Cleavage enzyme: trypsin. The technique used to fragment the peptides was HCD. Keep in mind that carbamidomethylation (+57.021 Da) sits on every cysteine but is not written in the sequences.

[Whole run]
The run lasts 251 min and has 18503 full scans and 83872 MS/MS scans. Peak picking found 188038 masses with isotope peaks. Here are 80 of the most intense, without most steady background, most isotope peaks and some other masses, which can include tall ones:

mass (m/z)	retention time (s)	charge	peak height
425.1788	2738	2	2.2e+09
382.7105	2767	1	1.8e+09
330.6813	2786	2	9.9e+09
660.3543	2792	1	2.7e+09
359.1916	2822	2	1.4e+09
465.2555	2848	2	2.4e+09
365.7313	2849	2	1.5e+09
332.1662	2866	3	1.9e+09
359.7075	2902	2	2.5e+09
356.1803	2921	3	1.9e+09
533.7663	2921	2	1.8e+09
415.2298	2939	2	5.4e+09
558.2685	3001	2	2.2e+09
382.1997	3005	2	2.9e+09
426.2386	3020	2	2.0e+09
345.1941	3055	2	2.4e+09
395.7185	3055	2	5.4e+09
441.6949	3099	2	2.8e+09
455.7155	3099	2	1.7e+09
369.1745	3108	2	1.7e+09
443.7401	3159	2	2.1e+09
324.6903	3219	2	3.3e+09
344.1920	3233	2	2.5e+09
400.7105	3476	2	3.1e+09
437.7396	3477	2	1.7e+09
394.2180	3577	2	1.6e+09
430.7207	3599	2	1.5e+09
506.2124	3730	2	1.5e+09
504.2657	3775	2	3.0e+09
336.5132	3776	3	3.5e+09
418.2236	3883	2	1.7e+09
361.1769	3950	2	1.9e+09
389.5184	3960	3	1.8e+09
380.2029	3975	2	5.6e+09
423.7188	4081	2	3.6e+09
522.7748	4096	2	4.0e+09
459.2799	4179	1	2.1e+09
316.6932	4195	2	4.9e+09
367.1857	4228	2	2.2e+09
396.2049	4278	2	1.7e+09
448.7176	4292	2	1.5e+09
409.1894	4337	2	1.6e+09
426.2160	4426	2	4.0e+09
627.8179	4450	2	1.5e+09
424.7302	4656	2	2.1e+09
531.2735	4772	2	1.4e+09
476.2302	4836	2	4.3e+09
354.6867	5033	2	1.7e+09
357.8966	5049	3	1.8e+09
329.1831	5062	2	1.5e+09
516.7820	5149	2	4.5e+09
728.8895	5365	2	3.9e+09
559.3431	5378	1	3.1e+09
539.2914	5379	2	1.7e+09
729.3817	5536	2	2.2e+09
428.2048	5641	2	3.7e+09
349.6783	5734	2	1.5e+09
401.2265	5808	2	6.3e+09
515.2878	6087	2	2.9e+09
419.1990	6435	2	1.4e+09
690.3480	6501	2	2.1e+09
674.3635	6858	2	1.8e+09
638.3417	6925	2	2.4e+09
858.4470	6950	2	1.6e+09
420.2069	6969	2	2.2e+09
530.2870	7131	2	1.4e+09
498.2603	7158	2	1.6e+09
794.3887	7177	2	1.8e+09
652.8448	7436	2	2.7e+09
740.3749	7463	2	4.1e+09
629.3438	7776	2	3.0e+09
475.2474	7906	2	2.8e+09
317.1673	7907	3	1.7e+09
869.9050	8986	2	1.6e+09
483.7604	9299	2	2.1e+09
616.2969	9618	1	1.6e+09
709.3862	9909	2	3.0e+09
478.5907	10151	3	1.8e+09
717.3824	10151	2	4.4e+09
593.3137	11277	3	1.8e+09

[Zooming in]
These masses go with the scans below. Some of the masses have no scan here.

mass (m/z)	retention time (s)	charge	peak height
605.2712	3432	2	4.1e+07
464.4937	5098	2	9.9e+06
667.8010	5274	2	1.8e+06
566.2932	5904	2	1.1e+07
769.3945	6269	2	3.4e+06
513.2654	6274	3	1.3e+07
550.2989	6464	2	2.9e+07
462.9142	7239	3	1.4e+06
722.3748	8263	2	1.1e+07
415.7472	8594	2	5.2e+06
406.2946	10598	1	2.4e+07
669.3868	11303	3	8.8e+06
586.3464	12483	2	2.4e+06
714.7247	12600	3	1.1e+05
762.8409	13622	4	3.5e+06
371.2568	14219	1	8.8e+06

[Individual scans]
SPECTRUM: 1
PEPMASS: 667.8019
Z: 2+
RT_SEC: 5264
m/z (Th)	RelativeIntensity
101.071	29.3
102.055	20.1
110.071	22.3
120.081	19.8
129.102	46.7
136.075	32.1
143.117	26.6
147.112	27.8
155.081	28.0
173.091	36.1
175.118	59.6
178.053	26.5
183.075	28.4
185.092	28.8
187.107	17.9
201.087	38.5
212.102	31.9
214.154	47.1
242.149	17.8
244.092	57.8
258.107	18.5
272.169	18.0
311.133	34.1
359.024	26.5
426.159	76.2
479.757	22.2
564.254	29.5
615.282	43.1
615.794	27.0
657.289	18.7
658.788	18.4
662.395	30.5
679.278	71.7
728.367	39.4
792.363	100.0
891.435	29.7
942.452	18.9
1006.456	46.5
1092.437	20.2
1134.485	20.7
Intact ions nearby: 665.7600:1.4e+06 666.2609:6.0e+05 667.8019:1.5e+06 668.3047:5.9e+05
Likeliest peptide: EAGADVLDNQM(+15.99)R (secure)
Peak identities: 175.118 -> y1+; 564.254 -> y4+; 679.278 -> y5+; 792.363 -> y6+; 891.435 -> y7+; 1006.456 -> y8+; 201.087 -> b2+; 258.107 -> b3+; 615.282 -> y5-CH4SO+; 728.367 -> y6-CH4SO+; 183.075 -> b2-H2O+; 311.133 -> b4-H2O+; 426.159 -> b5-H2O+; 102.055 -> a1+; 173.091 -> a2+; 244.092 -> internal GAD; 101.071 -> Q immonium

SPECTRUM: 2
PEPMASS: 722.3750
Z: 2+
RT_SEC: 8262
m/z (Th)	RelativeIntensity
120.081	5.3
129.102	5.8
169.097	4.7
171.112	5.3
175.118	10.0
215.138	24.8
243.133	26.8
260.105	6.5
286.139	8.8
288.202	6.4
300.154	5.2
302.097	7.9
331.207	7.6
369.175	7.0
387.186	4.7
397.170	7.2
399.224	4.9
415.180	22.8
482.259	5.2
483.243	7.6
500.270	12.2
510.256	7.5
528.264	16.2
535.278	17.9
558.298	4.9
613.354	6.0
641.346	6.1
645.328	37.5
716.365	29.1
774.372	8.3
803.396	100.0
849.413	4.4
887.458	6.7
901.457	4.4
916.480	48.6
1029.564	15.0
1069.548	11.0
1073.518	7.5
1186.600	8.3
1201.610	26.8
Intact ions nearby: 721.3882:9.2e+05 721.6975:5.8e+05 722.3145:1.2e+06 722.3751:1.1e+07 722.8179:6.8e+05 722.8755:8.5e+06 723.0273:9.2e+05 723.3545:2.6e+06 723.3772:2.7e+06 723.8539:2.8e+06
Likeliest peptide: LEGDLLSAGQEGVR (secure)
Peak identities: 175.118 -> y1+; 331.207 -> y3+; 645.328 -> y6+; 716.365 -> y7+; 803.396 -> y8+; 916.480 -> y9+; 1029.564 -> y10+; 1201.610 -> y12+; 243.133 -> b2+; 300.154 -> b3+; 415.180 -> b4+; 528.264 -> b5+; 641.346 -> b6+; 397.170 -> b4-H2O+; 510.256 -> b5-H2O+; 215.138 -> a2+; 387.186 -> a4+; 500.270 -> a5+; 613.354 -> a6+; 286.139 -> internal GDL; 302.097 -> internal EGD; 399.224 -> internal GDLL
Probably co-isolated: VCLDALESPAASGR/2 at m/z 723.35, with 260.105 -> b2+; 558.298 -> y6+; 774.372 -> y8+; 887.458 -> y9+; 1073.518 -> y11+; 1186.600 -> y12+

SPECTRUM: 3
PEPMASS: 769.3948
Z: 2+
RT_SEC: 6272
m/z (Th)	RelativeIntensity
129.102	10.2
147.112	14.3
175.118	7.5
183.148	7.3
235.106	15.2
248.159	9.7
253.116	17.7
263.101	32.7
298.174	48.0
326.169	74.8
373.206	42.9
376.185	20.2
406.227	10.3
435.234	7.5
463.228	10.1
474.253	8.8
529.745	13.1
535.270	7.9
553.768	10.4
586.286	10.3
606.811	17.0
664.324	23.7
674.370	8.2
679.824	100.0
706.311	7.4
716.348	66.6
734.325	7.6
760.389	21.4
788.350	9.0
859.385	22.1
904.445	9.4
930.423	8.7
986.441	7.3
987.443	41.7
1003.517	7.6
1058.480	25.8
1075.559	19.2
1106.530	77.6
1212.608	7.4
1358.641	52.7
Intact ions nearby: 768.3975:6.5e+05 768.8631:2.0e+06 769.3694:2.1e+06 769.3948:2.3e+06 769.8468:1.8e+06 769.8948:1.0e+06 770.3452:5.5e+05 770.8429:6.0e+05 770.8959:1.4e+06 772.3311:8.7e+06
Likeliest peptide: PIDHGADVVVESATK (secure)
Peak identities: 147.112 -> y1+; 248.159 -> y2+; 406.227 -> y4+; 535.270 -> y5+; 474.253 -> y9++; 1075.559 -> y11+; 1212.608 -> y12+; 606.811 -> y12++; 664.324 -> y13++; 326.169 -> b3+; 463.228 -> b4+; 706.311 -> b7+; 904.445 -> b9+; 1003.517 -> b10+; 129.102 -> y1-H2O+; 183.148 -> a2+; 298.174 -> a3+; 435.234 -> a4+; 760.389 -> p-H2O++

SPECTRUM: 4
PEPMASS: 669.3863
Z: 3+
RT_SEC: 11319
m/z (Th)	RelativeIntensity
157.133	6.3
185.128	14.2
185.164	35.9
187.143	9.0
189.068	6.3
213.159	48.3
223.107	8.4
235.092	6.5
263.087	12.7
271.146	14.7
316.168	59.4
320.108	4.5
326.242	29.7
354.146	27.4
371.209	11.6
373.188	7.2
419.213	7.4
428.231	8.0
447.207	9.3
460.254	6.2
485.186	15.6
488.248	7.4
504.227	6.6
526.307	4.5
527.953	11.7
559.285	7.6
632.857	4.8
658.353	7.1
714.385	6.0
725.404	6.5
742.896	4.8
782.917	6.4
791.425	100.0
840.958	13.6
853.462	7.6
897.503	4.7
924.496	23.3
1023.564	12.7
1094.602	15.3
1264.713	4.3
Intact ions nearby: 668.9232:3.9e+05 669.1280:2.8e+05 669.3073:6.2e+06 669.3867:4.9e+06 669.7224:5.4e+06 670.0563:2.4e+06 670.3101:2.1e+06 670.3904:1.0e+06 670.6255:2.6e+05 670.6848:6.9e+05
Likeliest peptide: VIIVPGYGLAVAQAQHTLR (secure)
Peak identities: 526.307 -> y4+; 725.404 -> y6+; 853.462 -> y7+; 924.496 -> y8+; 1023.564 -> y9+; 1094.602 -> y10+; 1264.713 -> y12+; 632.857 -> y12++; 714.385 -> y13++; 742.896 -> y14++; 791.425 -> y15++; 840.958 -> y16++; 897.503 -> y17++; 213.159 -> b2+; 326.242 -> b3+; 782.917 -> y15-NH3++; 185.164 -> a2+; 157.133 -> internal LA-CO; 185.128 -> internal LA; 488.248 -> internal PGYGL; 559.285 -> internal PGYGLA

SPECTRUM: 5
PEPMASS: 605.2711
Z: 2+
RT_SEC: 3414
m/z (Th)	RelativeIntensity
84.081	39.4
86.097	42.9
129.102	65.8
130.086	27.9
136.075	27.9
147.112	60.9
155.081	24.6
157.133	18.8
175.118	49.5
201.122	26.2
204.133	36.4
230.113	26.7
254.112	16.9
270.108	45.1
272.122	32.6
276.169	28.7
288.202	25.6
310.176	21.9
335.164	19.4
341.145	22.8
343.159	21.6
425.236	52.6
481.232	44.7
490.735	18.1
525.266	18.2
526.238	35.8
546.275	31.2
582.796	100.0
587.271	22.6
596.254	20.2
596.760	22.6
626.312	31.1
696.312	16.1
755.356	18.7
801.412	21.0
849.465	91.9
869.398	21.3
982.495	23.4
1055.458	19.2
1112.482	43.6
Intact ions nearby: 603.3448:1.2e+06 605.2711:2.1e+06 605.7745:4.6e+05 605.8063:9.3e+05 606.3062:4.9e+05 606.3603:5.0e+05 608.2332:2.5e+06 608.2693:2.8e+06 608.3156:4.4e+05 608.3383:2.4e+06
Likeliest peptide: PGDANETSGAYK (secure)
Peak identities: 147.112 -> y1+; 310.176 -> y2+; 525.266 -> y5+; 626.312 -> y6+; 755.356 -> y7+; 869.398 -> y8+; 1055.458 -> y10+; 1112.482 -> y11+; 155.081 -> b2+; 270.108 -> b3+; 341.145 -> b4+; 129.102 -> y1-H2O+; 130.086 -> y1-NH3+; 596.760 -> p-NH3++; 84.081 -> K-NH3 immonium; 136.075 -> Y immonium

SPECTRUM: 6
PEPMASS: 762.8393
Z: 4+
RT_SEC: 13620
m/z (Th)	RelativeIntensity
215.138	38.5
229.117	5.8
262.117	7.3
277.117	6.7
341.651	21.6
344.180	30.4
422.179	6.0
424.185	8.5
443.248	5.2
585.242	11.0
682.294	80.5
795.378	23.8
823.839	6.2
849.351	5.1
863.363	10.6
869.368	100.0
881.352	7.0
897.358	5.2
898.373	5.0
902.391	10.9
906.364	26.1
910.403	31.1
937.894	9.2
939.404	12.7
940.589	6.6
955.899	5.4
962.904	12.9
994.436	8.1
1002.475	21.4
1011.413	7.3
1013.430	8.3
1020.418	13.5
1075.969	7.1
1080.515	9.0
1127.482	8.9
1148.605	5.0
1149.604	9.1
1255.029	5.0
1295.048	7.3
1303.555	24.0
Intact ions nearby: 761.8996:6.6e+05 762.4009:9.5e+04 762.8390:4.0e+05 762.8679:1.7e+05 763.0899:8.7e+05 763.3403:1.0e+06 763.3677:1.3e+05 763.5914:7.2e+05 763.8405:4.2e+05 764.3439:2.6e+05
Likeliest peptide: TIEVPDDQYILDAAEEQGIDLPYSCR plus a calcium ion in place of two protons (+37.947 Da), site not determined (probable)
Peak identities: 422.179 -> y3+; 585.242 -> y4+; 682.294 -> y5+; 341.651 -> y5++; 795.378 -> y6+; 910.403 -> y7+; 1080.515 -> y9+; 881.352 -> y15++; 937.894 -> y16++; 994.436 -> y17++; 1075.969 -> y18++; 1255.029 -> y21++; 1303.555 -> y22++; 215.138 -> b2+; 344.180 -> b3+; 443.248 -> b4+; 229.117 -> internal EV

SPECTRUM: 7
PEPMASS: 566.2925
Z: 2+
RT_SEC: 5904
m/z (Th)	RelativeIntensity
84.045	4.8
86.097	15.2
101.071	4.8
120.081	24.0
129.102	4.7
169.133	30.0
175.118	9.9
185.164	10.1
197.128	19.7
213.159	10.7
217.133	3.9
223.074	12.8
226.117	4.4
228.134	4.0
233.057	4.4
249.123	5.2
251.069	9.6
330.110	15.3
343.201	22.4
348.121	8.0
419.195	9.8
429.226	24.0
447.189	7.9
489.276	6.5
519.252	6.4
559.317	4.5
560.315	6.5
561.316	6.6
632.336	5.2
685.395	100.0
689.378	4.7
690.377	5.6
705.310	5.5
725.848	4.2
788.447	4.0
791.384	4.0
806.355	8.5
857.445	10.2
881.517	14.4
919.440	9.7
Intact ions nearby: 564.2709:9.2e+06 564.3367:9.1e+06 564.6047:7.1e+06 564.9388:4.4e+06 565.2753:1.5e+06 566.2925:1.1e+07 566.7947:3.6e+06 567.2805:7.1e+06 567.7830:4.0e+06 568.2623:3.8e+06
Likeliest peptide: M(+31.99)SPVPVSVQR (probable)
Peak identities: 175.118 -> y1+; 489.276 -> y4+; 685.395 -> y6+; 343.201 -> y6++; 881.517 -> y8+; 251.069 -> b2+; 348.121 -> b3+; 447.189 -> b4+; 233.057 -> b2-H2O+; 330.110 -> b3-H2O+; 223.074 -> a2+; 419.195 -> a4+; 169.133 -> internal PV-CO; 197.128 -> internal PV; 228.134 -> internal VQ; 84.045 -> Q-NH3 immonium; 101.071 -> Q immonium

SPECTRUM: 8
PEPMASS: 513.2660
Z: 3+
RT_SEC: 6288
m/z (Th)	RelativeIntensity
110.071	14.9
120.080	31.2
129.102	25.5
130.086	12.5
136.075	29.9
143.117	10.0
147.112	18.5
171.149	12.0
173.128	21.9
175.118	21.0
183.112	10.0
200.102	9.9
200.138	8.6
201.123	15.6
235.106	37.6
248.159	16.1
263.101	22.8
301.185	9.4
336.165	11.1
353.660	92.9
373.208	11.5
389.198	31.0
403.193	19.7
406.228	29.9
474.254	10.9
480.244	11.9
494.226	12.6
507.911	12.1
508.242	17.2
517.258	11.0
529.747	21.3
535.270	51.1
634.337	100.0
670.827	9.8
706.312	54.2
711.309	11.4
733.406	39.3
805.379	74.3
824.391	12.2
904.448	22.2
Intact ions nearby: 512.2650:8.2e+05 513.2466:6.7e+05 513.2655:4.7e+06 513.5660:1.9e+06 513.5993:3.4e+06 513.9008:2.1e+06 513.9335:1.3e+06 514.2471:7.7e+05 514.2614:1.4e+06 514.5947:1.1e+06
Same neutral mass as scan 3, in a different charge state and at about the same time. Shared peaks include scan 3's b7+, b9+, y1+, y2+, y4+, y5+ and y9++.
Likeliest peptide: PIDHGADVVVESATK (secure)
Peak identities: 147.112 -> y1+; 248.159 -> y2+; 406.228 -> y4+; 535.270 -> y5+; 634.337 -> y6+; 733.406 -> y7+; 474.254 -> y9++; 706.312 -> b7+; 353.660 -> b7++; 805.379 -> b8+; 403.193 -> b8++; 904.448 -> b9+; 129.102 -> y1-H2O+; 130.086 -> y1-NH3+; 301.185 -> y3-H2O+; 389.198 -> y4-NH3+; 517.258 -> y5-H2O+; 110.071 -> H immonium

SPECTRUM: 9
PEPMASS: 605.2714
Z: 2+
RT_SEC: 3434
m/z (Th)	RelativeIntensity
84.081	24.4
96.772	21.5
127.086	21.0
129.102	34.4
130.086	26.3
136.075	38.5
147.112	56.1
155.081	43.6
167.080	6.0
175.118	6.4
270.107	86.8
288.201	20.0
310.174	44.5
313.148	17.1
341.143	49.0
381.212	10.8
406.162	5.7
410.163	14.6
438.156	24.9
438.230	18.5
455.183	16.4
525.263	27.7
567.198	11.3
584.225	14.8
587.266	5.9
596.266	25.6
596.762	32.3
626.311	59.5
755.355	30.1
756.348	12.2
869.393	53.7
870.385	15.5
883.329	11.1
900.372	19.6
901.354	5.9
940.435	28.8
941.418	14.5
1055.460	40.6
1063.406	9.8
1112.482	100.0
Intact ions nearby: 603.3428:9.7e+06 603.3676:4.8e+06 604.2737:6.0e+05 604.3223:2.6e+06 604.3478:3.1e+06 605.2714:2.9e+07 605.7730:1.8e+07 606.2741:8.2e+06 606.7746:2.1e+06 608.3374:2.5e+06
The same precursor as scan 5 and at about the same time. Shared peaks include scan 5's y1+, y2+, y5+, y6+, y7+, y8+, y10+ and y11+.
Likeliest peptide: PGDANETSGAYK (secure)
Peak identities: 147.112 -> y1+; 310.174 -> y2+; 381.212 -> y3+; 438.230 -> y4+; 525.263 -> y5+; 626.311 -> y6+; 755.355 -> y7+; 869.393 -> y8+; 940.435 -> y9+; 1055.460 -> y10+; 1112.482 -> y11+; 155.081 -> b2+; 270.107 -> b3+; 341.143 -> b4+; 455.183 -> b5+; 584.225 -> b6+; 900.372 -> b10+; 129.102 -> y1-H2O+; 130.086 -> y1-NH3+; 438.156 -> b5-NH3+; 567.198 -> b6-NH3+; 883.329 -> b10-NH3+; 127.086 -> a2+; 313.148 -> a4+; 596.266 -> p-H2O++; 596.762 -> p-NH3++; 84.081 -> K-NH3 immonium; 136.075 -> Y immonium

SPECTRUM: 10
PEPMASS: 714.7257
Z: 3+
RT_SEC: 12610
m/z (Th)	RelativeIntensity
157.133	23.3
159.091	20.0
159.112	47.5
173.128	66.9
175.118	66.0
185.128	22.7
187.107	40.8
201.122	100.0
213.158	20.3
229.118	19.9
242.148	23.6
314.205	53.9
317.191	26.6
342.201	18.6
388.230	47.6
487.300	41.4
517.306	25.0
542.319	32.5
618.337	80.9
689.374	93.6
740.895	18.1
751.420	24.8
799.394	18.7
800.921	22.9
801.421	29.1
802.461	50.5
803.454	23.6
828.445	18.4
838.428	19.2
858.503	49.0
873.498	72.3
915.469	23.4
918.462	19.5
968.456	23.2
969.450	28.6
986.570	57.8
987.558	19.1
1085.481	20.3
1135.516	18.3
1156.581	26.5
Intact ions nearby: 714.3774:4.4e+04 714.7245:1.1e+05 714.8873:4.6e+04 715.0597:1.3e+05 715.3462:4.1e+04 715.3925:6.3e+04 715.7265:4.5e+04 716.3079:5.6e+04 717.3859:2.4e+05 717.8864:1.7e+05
Likeliest peptide: TVLVEPTSGNTGIALAMVAAAR (secure)
Peak identities: 175.118 -> y1+; 317.191 -> y3+; 388.230 -> y4+; 487.300 -> y5+; 618.337 -> y6+; 689.374 -> y7+; 802.461 -> y8+; 873.498 -> y9+; 986.570 -> y10+; 800.921 -> y17++; 201.122 -> b2+; 314.205 -> b3+; 542.319 -> b5+; 1156.581 -> b12+; 173.128 -> a2+; 157.133 -> internal IA-CO; 185.128 -> internal IA; 213.158 -> internal VL; 229.118 -> internal VE; 242.148 -> internal GIA; 342.201 -> internal LVE; 801.421 -> y17++ iso1

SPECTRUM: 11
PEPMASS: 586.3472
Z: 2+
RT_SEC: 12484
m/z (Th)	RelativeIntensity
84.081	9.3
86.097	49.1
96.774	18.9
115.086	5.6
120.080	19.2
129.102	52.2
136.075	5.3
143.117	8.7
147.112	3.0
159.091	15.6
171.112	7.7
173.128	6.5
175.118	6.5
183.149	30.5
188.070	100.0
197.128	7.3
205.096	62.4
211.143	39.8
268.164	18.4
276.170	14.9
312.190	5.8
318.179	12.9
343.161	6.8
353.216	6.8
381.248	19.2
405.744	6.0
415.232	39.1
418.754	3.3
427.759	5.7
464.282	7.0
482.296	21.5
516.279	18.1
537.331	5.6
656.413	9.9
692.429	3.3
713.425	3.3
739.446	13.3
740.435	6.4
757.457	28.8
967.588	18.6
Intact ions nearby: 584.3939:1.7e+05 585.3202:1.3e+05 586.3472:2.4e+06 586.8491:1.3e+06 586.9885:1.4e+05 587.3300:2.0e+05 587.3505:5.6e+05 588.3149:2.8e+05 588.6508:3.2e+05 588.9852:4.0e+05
Likeliest peptide: FKPVALTPLW (secure)
Peak identities: 205.096 -> y1+; 318.179 -> y2+; 415.232 -> y3+; 516.279 -> y4+; 276.170 -> b2+; 656.413 -> b6+; 757.457 -> b7+; 427.759 -> b8++; 967.588 -> b9+; 739.446 -> b7-H2O+; 740.435 -> b7-NH3+; 418.754 -> b8-H2O++; 143.117 -> internal VA-CO; 171.112 -> internal VA; 183.149 -> internal PL-CO; 197.128 -> internal PV; 211.143 -> internal PL; 268.164 -> internal PVA; 312.190 -> internal LTP; 381.248 -> internal PVAL; 482.296 -> internal PVALT; 84.081 -> K-NH3 immonium; 86.097 -> L/I immonium; 120.080 -> F immonium; 159.091 -> W immonium

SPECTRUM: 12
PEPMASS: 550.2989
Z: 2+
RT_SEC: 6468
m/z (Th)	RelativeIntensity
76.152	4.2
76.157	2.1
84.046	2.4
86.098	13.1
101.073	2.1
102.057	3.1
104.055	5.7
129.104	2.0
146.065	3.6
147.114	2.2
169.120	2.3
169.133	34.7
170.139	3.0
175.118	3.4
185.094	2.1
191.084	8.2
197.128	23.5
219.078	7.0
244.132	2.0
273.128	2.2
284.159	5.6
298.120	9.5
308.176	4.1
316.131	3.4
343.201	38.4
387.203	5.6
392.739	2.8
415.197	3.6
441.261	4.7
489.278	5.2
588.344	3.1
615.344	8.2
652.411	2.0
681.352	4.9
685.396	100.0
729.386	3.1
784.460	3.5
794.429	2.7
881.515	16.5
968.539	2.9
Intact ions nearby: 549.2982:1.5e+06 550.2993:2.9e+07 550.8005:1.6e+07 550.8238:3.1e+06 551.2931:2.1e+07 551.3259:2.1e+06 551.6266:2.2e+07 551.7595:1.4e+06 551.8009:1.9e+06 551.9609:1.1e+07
Relative to scan 7, the neutral mass is about 31.99 Da lighter. The peaks in common include scan 7's y1+, y4+, y6+, y6++ and y8+. Moved by the same mass: scan 7's b2+ to 219.078, b3+ to 316.131, b4+ to 415.197.
Likeliest peptide: MSPVPVSVQR (secure)
Peak identities: 175.118 -> y1+; 489.278 -> y4+; 588.344 -> y5+; 685.396 -> y6+; 343.201 -> y6++; 784.460 -> y7+; 392.739 -> y7++; 881.515 -> y8+; 441.261 -> y8++; 968.539 -> y9+; 219.078 -> b2+; 316.131 -> b3+; 415.197 -> b4+; 298.120 -> b3-H2O+; 191.084 -> a2+; 387.203 -> a4+; 169.133 -> internal PV-CO; 197.128 -> internal PV; 284.159 -> internal SPV; 104.055 -> M immonium

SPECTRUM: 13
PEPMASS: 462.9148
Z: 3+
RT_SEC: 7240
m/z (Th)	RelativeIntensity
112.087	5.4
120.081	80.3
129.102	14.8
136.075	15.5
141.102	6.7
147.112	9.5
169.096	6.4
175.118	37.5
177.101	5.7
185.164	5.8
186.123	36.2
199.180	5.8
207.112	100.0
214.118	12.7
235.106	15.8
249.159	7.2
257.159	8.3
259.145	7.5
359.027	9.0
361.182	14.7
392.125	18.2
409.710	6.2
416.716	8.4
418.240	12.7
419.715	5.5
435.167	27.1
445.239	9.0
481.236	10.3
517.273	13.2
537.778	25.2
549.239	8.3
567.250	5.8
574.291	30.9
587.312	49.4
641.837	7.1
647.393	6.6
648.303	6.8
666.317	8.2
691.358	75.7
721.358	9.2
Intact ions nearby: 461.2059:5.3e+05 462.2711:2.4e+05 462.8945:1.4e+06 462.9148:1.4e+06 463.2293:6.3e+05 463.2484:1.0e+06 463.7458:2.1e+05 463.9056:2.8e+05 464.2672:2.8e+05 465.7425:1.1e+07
Likeliest peptide: NVVLELSDGERR (secure)
Peak identities: 175.118 -> y1+; 259.145 -> y4++; 416.716 -> y7++; 481.236 -> y8++; 537.778 -> y9++; 587.312 -> y10++; 214.118 -> b2+; 186.123 -> a2+; 112.087 -> R-NH3 immonium

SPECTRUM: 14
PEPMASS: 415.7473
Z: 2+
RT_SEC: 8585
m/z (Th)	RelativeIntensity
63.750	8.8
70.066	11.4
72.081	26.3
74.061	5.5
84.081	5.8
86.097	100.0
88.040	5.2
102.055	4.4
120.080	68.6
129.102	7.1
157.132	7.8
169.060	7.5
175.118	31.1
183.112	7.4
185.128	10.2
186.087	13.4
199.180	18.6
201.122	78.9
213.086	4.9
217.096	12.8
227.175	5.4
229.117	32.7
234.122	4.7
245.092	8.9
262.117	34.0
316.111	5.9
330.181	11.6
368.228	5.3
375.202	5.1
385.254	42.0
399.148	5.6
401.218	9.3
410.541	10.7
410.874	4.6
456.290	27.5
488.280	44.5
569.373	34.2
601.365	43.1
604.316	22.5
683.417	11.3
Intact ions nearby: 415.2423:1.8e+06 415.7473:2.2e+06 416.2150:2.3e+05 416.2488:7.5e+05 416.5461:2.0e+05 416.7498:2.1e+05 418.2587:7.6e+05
Likeliest peptide: FNLAPLR (secure)
Peak identities: 175.118 -> y1+; 385.254 -> y3+; 456.290 -> y4+; 569.373 -> y5+; 683.417 -> y6+; 262.117 -> b2+; 375.202 -> b3+; 368.228 -> y3-NH3+; 245.092 -> b2-NH3+; 234.122 -> a2+; 157.132 -> internal LA-CO; 185.128 -> internal LA; 70.066 -> P immonium; 86.097 -> L/I immonium; 120.080 -> F immonium

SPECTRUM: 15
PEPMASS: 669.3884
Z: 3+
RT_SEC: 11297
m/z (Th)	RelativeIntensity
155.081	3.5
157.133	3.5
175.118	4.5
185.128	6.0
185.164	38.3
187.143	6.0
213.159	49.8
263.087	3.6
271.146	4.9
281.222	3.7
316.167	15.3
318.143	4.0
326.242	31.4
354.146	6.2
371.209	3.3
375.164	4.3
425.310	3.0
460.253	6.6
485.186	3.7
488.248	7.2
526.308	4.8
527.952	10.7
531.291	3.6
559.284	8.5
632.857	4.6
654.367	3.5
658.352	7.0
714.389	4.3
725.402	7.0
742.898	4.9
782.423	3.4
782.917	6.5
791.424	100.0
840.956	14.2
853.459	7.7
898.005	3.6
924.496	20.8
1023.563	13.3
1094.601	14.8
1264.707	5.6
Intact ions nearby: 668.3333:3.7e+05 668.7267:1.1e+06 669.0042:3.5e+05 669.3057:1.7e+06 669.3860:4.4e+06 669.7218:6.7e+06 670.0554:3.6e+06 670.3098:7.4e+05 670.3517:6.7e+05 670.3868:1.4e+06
Same precursor as scan 4 and at about the same time. Shared peaks include scan 4's y9+, y10+, y12+, y12++, y13++, y14++, y15++ and y16++.
Likeliest peptide: VIIVPGYGLAVAQAQHTLR (secure)
Peak identities: 175.118 -> y1+; 526.308 -> y4+; 654.367 -> y5+; 725.402 -> y6+; 853.459 -> y7+; 924.496 -> y8+; 1023.563 -> y9+; 1094.601 -> y10+; 1264.707 -> y12+; 632.857 -> y12++; 714.389 -> y13++; 742.898 -> y14++; 791.424 -> y15++; 840.956 -> y16++; 213.159 -> b2+; 326.242 -> b3+; 425.310 -> b4+; 782.423 -> y15-H2O++; 782.917 -> y15-NH3++; 185.164 -> a2+; 155.081 -> internal PG; 157.133 -> internal LA-CO; 185.128 -> internal LA; 318.143 -> internal PGY; 375.164 -> internal PGYG; 488.248 -> internal PGYGL; 559.284 -> internal PGYGLA

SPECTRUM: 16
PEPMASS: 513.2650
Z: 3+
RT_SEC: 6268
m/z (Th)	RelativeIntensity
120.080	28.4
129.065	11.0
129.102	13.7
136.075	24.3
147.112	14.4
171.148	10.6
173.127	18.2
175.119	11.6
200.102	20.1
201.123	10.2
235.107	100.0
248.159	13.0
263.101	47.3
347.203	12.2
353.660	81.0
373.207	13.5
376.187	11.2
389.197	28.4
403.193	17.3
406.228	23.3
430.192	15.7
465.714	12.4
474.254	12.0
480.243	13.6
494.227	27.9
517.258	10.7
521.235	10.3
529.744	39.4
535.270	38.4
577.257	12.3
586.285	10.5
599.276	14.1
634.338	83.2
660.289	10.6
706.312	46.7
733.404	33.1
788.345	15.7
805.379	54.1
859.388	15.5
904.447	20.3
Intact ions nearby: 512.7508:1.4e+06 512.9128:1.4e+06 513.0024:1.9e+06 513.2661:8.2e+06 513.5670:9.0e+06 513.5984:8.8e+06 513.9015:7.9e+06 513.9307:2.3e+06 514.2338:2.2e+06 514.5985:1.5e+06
The same neutral mass as scan 3, in a different charge state and at about the same time. The peaks in common include scan 3's b7+, b9+, y1+, y2+, y4+, y5+ and y9++.
Likeliest peptide: PIDHGADVVVESATK (secure)
Peak identities: 147.112 -> y1+; 248.159 -> y2+; 406.228 -> y4+; 535.270 -> y5+; 634.338 -> y6+; 733.404 -> y7+; 474.254 -> y9++; 706.312 -> b7+; 353.660 -> b7++; 805.379 -> b8+; 403.193 -> b8++; 904.447 -> b9+; 129.102 -> y1-H2O+; 389.197 -> y4-NH3+; 517.258 -> y5-H2O+; 129.065 -> internal GA

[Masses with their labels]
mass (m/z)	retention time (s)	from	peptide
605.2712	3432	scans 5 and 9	PGDANETSGAYK
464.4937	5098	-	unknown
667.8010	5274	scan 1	EAGADVLDNQM(+15.99)R
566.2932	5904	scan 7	M(+31.99)SPVPVSVQR
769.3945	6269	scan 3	PIDHGADVVVESATK
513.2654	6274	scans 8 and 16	PIDHGADVVVESATK
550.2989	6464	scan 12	MSPVPVSVQR
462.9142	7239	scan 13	NVVLELSDGERR
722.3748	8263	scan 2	LEGDLLSAGQEGVR
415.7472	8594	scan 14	FNLAPLR
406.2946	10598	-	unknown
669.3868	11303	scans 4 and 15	VIIVPGYGLAVAQAQHTLR
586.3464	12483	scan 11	FKPVALTPLW
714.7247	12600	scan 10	TVLVEPTSGNTGIALAMVAAAR
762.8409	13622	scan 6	TIEVPDDQYILDAAEEQGIDLPYSCR, carrying a calcium ion in place of two protons (+37.947 Da) at an undetermined site
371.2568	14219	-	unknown